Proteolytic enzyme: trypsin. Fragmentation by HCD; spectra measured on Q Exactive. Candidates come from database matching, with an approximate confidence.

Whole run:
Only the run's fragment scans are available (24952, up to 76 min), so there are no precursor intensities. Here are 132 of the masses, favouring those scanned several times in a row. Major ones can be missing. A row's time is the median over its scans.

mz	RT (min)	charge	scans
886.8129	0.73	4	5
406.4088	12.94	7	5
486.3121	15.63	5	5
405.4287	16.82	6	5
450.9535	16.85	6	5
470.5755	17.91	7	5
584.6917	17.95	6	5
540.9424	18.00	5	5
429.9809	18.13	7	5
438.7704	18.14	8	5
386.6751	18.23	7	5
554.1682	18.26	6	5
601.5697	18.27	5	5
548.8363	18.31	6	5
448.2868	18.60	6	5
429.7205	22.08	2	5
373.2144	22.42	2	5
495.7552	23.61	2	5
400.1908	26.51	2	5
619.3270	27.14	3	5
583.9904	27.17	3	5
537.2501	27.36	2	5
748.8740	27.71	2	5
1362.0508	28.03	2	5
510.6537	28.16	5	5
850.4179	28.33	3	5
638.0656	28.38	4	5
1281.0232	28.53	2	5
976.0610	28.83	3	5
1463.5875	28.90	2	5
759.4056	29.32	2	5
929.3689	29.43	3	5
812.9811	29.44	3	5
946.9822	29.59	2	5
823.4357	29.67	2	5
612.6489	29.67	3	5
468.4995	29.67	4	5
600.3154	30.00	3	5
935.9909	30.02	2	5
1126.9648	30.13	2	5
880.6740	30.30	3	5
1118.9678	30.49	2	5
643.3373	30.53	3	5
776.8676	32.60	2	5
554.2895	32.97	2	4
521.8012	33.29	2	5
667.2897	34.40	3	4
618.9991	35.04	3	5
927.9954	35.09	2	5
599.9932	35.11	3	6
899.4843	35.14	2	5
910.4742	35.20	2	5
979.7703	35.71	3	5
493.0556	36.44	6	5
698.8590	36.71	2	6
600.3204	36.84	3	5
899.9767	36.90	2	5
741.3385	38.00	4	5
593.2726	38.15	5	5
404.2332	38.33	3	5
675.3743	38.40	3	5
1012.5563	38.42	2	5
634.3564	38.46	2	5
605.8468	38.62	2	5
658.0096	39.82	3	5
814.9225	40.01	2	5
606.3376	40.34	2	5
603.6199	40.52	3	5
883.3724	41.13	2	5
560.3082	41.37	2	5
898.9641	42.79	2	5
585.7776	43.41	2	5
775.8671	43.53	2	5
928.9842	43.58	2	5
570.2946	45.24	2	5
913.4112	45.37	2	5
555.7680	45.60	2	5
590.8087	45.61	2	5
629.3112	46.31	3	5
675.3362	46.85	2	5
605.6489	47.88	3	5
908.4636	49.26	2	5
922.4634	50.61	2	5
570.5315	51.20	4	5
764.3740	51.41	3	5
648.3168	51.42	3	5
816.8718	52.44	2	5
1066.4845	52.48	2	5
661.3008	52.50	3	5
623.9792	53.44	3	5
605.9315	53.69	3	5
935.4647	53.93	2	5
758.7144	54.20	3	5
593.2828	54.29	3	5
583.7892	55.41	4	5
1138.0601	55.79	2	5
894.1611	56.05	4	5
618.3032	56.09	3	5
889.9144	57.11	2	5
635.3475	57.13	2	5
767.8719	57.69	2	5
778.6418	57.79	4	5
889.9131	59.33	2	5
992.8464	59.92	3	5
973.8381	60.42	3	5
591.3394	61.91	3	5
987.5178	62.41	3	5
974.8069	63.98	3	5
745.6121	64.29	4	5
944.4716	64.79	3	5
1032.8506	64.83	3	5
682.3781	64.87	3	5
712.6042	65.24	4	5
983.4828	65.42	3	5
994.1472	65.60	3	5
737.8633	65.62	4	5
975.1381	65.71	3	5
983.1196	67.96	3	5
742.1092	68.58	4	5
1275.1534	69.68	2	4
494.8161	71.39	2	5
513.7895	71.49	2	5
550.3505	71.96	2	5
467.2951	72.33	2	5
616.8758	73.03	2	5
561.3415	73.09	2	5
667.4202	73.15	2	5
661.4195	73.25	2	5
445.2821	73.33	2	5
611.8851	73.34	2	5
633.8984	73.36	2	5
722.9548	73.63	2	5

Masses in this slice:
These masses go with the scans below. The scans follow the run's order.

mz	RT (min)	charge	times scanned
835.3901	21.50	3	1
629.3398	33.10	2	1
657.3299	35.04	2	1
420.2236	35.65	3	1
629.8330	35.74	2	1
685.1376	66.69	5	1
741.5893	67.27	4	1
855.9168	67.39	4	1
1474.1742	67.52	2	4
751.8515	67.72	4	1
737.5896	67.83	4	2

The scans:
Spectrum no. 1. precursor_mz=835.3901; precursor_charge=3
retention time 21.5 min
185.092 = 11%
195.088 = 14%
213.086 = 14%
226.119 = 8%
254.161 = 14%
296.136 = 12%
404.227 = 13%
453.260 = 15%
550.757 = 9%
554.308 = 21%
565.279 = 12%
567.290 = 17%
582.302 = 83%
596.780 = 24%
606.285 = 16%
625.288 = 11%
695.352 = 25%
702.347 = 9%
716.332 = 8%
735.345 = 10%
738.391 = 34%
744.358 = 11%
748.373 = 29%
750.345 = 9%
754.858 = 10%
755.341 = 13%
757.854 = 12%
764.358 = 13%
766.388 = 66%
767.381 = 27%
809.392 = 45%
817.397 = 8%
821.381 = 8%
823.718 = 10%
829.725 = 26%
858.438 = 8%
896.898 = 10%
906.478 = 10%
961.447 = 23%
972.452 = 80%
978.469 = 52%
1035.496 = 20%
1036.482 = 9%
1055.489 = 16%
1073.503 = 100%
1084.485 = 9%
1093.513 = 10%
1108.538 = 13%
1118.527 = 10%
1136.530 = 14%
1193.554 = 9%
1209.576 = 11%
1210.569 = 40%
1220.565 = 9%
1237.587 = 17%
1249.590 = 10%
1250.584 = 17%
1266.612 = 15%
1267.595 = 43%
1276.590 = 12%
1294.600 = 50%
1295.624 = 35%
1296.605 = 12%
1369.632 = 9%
Peak identities:
  185.09 internal-PS
  195.09 internal-GH
  213.09 internal-PD
  226.12 internal-PGA
  254.16 b2
  296.14 internal-TGH
  404.23 y3
  453.26 b5
  554.31 a6
  565.28 b6-17
  567.29 y4
  582.30 b6
  596.78 y9-18^2
  625.29 y10-18^2
  695.35 y5
  716.33 b15^2
  735.35 y12^2
  738.39 a8
  748.37 b8-18
  754.86 y13-18^2
  755.34 y13-17^2
  757.85 b16-18^2
  766.39 b8
  809.39 y6
  821.38 y14^2
  829.73 precursor-17^3
  896.90 b18-17^2
  961.45 b10-17
  972.45 y7
  978.47 b10
  1035.50 b11
  1055.49 y8-18
  1073.50 y8
  1108.54 a12
  1118.53 b12-18
  1136.53 b12
  1193.55 y9-17
  1210.57 y9
  1220.57 b13-17
  1237.59 b13
  1249.59 y10-18
  1266.61 a14
  1267.60 y10
  1276.59 b14-18
  1294.60 b14
Suggested sequence: RPGAAEPSPDGTTGHTYNQYTQR (near certain, 99%)

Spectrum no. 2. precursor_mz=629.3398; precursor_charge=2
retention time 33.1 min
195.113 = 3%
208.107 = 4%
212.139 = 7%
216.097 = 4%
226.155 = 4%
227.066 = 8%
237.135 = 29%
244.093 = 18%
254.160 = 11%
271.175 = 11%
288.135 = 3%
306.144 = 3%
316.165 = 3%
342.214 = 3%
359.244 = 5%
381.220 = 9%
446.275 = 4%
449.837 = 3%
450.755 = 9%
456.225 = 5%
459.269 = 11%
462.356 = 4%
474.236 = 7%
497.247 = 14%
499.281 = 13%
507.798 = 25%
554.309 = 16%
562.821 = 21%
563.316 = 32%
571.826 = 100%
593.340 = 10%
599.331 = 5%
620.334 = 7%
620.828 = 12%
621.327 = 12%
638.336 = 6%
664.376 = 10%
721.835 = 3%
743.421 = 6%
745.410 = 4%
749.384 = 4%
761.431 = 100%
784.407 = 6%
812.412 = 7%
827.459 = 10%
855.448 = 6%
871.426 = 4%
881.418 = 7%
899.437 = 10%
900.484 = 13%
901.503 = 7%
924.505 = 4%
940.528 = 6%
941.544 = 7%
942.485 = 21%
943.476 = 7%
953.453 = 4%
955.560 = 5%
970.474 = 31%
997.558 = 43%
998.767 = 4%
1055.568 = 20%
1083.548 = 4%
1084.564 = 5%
Peak identities:
  216.10 a2
  227.07 b2-17
  244.09 b2
  254.16 internal-PR
  271.18 y2-17
  288.14 internal-AFS-18
  306.14 internal-AFS
  316.17 internal-PAF
  342.21 y3-17
  359.24 y3
  381.22 y7^2
  446.28 y4
  450.76 y8-17^2
  459.27 y8^2
  474.24 internal-PAFSA
  497.25 b4
  499.28 y9-17^2
  507.80 y9^2
  562.82 y10-18^2
  563.32 y10-17^2
  571.83 y10^2
  593.34 y5
  620.33 precursor-18^2
  620.83 precursor-17^2
  621.33 precursor-17^2 13C
  664.38 y6
  743.42 y7-18
  761.43 y7
  784.41 a7
  812.41 b7
  881.42 b8-18
  899.44 b8
  942.49 a9
  953.45 b9-17
  970.47 b9
  997.56 y9-17
  1055.57 a10
  1083.55 b10
Suggested sequence: DQPRPAFSAIR (near certain, 99%)

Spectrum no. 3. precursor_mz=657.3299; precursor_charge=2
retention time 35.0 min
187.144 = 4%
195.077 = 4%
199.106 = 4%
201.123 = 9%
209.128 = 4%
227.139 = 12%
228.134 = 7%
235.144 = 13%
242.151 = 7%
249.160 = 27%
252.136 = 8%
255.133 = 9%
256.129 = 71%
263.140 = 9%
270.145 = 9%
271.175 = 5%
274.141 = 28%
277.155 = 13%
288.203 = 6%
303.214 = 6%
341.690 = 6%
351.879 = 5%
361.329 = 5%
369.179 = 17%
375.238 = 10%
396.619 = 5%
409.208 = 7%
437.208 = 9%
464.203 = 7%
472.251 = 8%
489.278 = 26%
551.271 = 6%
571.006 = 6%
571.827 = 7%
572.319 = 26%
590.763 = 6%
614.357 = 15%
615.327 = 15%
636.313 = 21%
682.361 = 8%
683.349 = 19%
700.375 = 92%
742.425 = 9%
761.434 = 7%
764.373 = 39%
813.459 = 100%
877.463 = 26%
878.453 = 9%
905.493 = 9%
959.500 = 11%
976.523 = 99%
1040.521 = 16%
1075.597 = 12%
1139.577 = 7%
Peak identities:
  256.13 b3-18
  271.18 y2-17
  274.14 b3
  288.20 y2
  375.24 y3
  409.21 a4
  437.21 b4
  472.25 y4-17
  489.28 y4
  572.32 y5-64
  636.31 y5
  700.38 y6-64
  764.37 y6
  813.46 y7-64
  877.46 y7
  976.52 y8-64
  1040.52 y8
  1075.60 y9-64
  1139.58 y9
Suggested sequence: SSVYLQM(+15.99)NSLR (near certain, 99%)

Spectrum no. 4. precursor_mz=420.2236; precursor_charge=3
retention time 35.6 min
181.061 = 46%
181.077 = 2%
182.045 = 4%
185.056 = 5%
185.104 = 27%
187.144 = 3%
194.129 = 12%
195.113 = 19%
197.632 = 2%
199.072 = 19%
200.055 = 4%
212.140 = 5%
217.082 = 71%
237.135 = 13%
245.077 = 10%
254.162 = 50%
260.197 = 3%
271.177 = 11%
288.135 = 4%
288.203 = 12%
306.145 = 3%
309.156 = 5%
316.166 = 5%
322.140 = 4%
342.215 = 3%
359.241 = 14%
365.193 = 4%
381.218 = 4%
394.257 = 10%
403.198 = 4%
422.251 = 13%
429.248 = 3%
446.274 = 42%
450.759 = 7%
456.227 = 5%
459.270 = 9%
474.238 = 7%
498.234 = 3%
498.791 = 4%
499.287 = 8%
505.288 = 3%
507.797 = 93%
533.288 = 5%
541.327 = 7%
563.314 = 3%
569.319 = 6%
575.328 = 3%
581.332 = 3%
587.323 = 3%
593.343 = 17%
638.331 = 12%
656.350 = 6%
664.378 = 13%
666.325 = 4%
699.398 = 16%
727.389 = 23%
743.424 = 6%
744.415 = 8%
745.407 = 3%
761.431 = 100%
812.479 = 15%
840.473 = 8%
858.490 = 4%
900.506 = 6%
Relative to scan 2, this peptide measures about 0.98 Da heavier. Shared peaks include scan 2's y3, y4, y5, y6, y7, y7^2, y8^2 and y9^2. Shifted by that mass: scan 2's b2 to 245.08, b4 to 498.23.
Peak identities:
  217.08 a2
  245.08 b2
  254.16 internal-PR
  271.18 y2-17
  288.14 internal-AFS-18
  288.20 y2
  306.15 internal-AFS
  316.17 internal-PAF
  342.22 y3-17
  359.24 y3
  381.22 y7^2
  403.20 internal-PAFS
  422.25 internal-PRPA
  429.25 y4-17
  446.27 y4
  450.76 y8-17^2
  459.27 y8^2
  474.24 internal-PAFSA
  498.23 b4
  498.79 y9-18^2
  499.29 y9-17^2
  507.80 y9^2
  563.31 y10-18^2
  569.32 internal-PRPAF
  575.33 y5-18
  587.32 internal-PAFSAI
  593.34 y5
  638.33 a6
  656.35 internal-PRPAFS
  664.38 y6
  666.33 b6
  743.42 y7-18
  761.43 y7
  900.51 y8-17
Suggested sequence: DQ(+0.98)PRPAFSAIR (near certain, 98%)

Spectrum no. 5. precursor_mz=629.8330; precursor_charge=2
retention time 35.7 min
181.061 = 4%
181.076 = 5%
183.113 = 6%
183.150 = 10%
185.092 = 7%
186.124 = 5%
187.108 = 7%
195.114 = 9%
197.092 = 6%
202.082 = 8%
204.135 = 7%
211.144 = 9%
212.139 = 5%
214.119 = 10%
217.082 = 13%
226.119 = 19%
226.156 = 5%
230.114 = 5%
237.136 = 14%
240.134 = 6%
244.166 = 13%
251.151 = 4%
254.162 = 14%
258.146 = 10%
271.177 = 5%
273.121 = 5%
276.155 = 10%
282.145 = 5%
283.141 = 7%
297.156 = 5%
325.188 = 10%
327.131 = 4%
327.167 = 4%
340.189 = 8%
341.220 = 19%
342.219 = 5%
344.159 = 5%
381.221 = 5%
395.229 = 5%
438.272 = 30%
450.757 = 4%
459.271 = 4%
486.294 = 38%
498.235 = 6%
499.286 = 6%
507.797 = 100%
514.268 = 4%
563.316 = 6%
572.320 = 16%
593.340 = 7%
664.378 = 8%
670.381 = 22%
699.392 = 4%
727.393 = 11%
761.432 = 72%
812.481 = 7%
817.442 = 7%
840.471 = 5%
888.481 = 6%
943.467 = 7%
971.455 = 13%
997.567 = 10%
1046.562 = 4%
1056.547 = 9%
Same neutral mass as scan 4, at another charge and at about the same time. The peaks in common include scan 4's b4, y5, y6, y7, y7^2, y8^2 and y9^2.
Peak identities:
  217.08 a2
  271.18 y2-17
  342.22 y3-17
  381.22 y7^2
  450.76 y8-17^2
  459.27 y8^2
  498.24 b4
  499.29 y9-17^2
  507.80 y9^2
  563.32 y10-18^2
  572.32 y10^2
  593.34 y5
  664.38 y6
  761.43 y7
  943.47 a9
  971.46 b9
  997.57 y9-17
Suggested sequence: DQ(+0.98)PRPAFSAIR (near certain, 99%)

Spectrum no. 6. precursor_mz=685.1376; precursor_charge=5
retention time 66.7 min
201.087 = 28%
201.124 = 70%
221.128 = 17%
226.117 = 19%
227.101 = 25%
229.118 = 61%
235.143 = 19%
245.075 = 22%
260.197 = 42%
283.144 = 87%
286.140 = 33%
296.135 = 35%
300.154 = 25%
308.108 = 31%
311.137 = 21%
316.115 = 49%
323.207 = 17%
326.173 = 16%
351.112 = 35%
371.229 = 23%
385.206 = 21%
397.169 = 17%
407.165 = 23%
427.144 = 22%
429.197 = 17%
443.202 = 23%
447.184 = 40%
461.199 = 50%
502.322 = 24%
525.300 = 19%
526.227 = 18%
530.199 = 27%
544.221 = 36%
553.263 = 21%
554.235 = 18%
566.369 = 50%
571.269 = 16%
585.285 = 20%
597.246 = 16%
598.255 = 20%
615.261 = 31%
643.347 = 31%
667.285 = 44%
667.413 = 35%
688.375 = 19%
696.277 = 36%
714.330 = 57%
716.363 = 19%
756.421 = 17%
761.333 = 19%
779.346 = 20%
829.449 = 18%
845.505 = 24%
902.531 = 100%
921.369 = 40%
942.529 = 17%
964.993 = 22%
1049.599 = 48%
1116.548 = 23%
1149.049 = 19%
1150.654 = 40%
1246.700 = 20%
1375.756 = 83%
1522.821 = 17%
Peak identities:
  201.12 a2
  229.12 b2
  260.20 y2
  286.14 internal-DLG
  296.14 internal-ASH
  300.15 b3
  316.12 internal-AED
  371.23 y3-18
  385.21 internal-DLGV
  429.20 b4
  443.20 internal-ASHF
  502.32 y4
  525.30 y10^2
  544.22 b5
  714.33 b7
  845.51 y8
  902.53 y9
  1049.60 y10
  1150.65 y11
Suggested sequence: VEAEDLGVYYC(+57.02)FQ(+0.98)ASHFPRTFGGGTKLEIK isolated at M+1 (toss-up, 60%) / VEAEDLGVYYC(+57.02)FQASHFPRTFGGGTKLEIK isolated at M+2 (long shot, 30%)
The 1 Da shift has two readings: isotope or deamidation.

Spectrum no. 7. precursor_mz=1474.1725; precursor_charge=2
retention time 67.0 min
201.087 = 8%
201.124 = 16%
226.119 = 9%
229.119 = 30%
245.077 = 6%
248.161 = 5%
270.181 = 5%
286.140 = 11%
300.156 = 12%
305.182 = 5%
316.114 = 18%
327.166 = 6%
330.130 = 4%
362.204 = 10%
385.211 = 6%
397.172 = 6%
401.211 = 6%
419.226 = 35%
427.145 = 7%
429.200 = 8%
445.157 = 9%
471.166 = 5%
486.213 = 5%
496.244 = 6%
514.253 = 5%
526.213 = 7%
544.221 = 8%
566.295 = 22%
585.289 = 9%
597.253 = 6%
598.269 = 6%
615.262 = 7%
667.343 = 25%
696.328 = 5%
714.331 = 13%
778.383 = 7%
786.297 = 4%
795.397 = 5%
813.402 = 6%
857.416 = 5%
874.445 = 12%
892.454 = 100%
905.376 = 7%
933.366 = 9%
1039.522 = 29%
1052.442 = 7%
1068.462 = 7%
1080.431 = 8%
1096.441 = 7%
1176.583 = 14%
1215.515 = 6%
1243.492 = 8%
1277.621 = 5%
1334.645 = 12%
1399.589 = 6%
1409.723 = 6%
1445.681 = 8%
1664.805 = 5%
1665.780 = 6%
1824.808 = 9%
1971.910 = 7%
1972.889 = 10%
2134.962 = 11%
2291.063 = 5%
Peak identities:
  201.09 internal-EA
  201.12 a2
  226.12 internal-PQ
  229.12 b2
  245.08 internal-ED
  248.16 y2
  270.18 internal-LGV
  286.14 internal-DLG
  300.16 b3
  305.18 y3
  316.11 internal-AED
  327.17 internal-PQT
  330.13 internal-EAE
  362.20 y4
  385.21 internal-DLGV
  401.21 y5-18
  419.23 y5
  429.20 b4
  445.16 internal-EAED
  526.21 b5-18
  544.22 b5
  566.30 y6
  667.34 y7
  696.33 b7-18
  714.33 b7
  778.38 y8-17
  795.40 y8
  813.40 b8
  874.45 y9-18
  892.45 y9
  1039.52 y10
  1068.46 b18-17^2
  1176.58 y11
  1277.62 y12
  1334.65 y13
  1445.68 y14-17
  2134.96 y18
  2291.06 y20
Suggested sequence: VEAEDLGVYYC(+57.02)WQGTHFPQTFGGGTK (near certain, 99%)

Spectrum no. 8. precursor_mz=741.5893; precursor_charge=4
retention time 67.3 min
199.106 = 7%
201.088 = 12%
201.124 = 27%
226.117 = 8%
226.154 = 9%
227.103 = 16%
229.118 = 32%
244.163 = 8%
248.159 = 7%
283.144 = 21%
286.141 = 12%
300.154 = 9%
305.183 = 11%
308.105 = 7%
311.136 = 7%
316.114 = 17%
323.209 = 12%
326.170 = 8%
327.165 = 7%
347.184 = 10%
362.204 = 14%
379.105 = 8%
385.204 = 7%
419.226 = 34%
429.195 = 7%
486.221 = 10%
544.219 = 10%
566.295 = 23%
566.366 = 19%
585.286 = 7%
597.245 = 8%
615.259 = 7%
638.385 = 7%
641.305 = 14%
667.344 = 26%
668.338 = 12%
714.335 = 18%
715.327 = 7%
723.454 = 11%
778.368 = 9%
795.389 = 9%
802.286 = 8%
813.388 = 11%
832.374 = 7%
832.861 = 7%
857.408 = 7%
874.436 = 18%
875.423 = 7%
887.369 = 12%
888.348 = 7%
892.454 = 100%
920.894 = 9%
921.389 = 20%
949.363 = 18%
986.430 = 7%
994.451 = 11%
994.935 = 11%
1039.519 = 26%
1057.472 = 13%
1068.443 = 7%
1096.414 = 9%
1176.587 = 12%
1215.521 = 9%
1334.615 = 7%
Relative to scan 7, the neutral mass is about 16.00 Da heavier. Recurring here: scan 7's y4, y5, y6, y7, y8, y9, y10 and y11.
Peak identities:
  201.09 internal-EA
  201.12 a2
  226.12 internal-PQ
  229.12 b2
  248.16 y2
  286.14 internal-DLG
  300.15 b3
  305.18 y3
  316.11 internal-AED
  327.17 internal-PQT
  362.20 y4
  419.23 y5
  429.20 b4
  544.22 b5
  566.30 y6
  667.34 y7
  714.34 b7
  778.37 y8-17
  795.39 y8
  813.39 b8
  874.44 y9-18
  875.42 y9-17
  892.45 y9
  994.45 y17^2
  1039.52 y10
  1176.59 y11
Suggested sequence: VEAEDLGVYYC(+57.02)W(+15.99)QGTHFPQTFGGGTK (likely, 65%)

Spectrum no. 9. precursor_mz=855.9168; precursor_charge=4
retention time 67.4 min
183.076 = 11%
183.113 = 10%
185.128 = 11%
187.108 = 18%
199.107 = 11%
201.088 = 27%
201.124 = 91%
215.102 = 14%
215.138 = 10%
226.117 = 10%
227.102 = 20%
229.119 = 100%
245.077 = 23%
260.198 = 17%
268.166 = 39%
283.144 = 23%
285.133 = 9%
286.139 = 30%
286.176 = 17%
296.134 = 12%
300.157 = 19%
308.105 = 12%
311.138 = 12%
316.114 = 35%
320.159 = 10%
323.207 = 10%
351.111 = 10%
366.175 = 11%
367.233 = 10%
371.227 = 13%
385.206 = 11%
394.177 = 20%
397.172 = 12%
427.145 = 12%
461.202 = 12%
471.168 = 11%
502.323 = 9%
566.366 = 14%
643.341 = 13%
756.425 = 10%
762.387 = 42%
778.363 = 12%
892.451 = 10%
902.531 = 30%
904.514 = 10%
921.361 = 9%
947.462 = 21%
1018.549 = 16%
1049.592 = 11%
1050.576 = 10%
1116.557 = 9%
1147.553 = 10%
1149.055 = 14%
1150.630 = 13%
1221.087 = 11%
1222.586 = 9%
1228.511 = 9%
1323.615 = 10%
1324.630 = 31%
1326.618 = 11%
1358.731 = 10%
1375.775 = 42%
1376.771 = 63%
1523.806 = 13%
Peak identities:
  201.12 a2
  229.12 b2
  260.20 y2
  286.14 internal-DLG
  296.13 internal-ASH
  300.16 b3
  316.11 internal-AED
  320.16 internal-GVY
  371.23 y3-18
  385.21 internal-DLGV
  471.17 internal-YC(+57.02)F
  502.32 y4
  902.53 y9
  1049.59 y10
  1150.63 y11
Suggested sequence: VEAEDLGVYYC(+57.02)FQASHFPRTFGGGTKLEIK isolated at M+1 (long shot, 30%) / VEAEDLGVYYC(+57.02)FQ(+0.98)ASHFPRTFGGGTKLEIK (long shot, 25%)
The 1 Da shift has two readings: isotope or deamidation.

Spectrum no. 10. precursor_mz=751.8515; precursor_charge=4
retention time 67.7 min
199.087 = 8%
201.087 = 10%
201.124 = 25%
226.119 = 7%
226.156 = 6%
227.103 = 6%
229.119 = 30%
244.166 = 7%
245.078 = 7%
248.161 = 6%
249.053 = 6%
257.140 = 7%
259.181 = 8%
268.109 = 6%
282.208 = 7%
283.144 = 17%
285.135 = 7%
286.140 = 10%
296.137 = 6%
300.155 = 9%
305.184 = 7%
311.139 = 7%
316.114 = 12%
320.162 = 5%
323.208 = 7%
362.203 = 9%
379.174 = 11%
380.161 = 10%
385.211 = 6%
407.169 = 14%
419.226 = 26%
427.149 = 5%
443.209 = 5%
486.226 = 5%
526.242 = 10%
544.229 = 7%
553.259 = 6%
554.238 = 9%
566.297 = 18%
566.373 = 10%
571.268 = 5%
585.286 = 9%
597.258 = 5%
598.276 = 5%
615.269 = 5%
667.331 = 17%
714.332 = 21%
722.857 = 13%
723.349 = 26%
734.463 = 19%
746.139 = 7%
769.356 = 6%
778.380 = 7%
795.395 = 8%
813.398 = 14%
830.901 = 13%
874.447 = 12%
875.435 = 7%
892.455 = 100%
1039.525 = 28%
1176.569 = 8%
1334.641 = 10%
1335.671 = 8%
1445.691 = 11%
Peak identities:
  201.09 internal-EA
  201.12 a2
  226.12 internal-PQ
  229.12 b2
  245.08 internal-ED
  248.16 y2
  286.14 internal-DLG
  296.14 internal-TH(+57.02)
  300.16 b3
  305.18 y3
  316.11 internal-AED
  320.16 internal-GVY
  362.20 y4
  385.21 internal-DLGV
  419.23 y5
  544.23 b5
  566.30 y6
  667.33 y7
  714.33 b7
  778.38 y8-17
  795.40 y8
  813.40 b8
  874.45 y9-18
  875.44 y9-17
  892.46 y9
  1039.53 y10
  1334.64 y12
Suggested sequence: VEAEDLGVYYC(+57.02)WQGTH(+57.02)FPQTFGGGTK (long shot, 15%) / (+57.02)-VEAEDLGVYYC(+57.02)WQGTHFPQTFGGGTK (long shot, 5%) / VEAE(+57.02)DLGVYYC(+57.02)WQGTHFPQTFGGGTK (long shot, 5%)
The peaks do not settle the modification site.

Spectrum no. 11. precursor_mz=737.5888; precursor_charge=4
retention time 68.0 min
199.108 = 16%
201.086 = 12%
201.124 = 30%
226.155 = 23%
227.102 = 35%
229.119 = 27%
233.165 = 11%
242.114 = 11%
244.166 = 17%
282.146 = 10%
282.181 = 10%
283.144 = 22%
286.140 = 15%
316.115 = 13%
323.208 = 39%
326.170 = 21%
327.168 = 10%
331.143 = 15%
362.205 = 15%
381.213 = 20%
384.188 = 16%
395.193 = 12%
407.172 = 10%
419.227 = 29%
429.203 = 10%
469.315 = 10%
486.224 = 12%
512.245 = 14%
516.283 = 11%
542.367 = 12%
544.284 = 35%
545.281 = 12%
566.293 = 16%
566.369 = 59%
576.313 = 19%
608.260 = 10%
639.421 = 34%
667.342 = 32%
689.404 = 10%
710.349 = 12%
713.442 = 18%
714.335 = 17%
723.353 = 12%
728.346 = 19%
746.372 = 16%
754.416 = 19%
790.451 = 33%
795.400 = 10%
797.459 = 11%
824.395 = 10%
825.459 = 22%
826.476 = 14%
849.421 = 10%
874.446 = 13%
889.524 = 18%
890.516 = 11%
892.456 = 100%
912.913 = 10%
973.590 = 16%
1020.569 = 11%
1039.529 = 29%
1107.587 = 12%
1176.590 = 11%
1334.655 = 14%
The same neutral mass as scan 7, in a different charge state. The peaks in common include that scan's y5, y6, y7, y8, y9, y10, y11 and y13.
Peak identities:
  201.12 a2
  229.12 b2
  282.15 b3-18
  286.14 internal-DLG
  316.12 internal-AED
  327.17 internal-PQT
  362.21 y4
  419.23 y5
  429.20 b4
  566.29 y6
  667.34 y7
  714.34 b7
  723.35 y14-17^2
  795.40 y8
  874.45 y9-18
  892.46 y9
  1039.53 y10
  1176.59 y11
  1334.66 y13
Suggested sequence: VEAEDLGVYYC(+57.02)WQGTHFPQTFGGGTK (very likely, 90%)

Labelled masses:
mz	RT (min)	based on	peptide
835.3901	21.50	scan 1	RPGAAEPSPDGTTGHTYNQYTQR
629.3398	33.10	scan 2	DQPRPAFSAIR
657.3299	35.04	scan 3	SSVYLQM(+15.99)NSLR
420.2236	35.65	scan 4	DQ(+0.98)PRPAFSAIR
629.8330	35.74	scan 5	DQ(+0.98)PRPAFSAIR
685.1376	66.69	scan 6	VEAEDLGVYYC(+57.02)FQ(+0.98)ASHFPRTFGGGTKLEIK isolated at M+1 (uncertain)
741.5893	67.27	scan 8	VEAEDLGVYYC(+57.02)W(+15.99)QGTHFPQTFGGGTK (uncertain)
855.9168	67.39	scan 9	VEAEDLGVYYC(+57.02)FQASHFPRTFGGGTKLEIK isolated at M+1 (only a guess)
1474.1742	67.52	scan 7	VEAEDLGVYYC(+57.02)WQGTHFPQTFGGGTK
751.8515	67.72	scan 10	VEAEDLGVYYC(+57.02)WQGTH(+57.02)FPQTFGGGTK (only a guess)
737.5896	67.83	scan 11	VEAEDLGVYYC(+57.02)WQGTHFPQTFGGGTK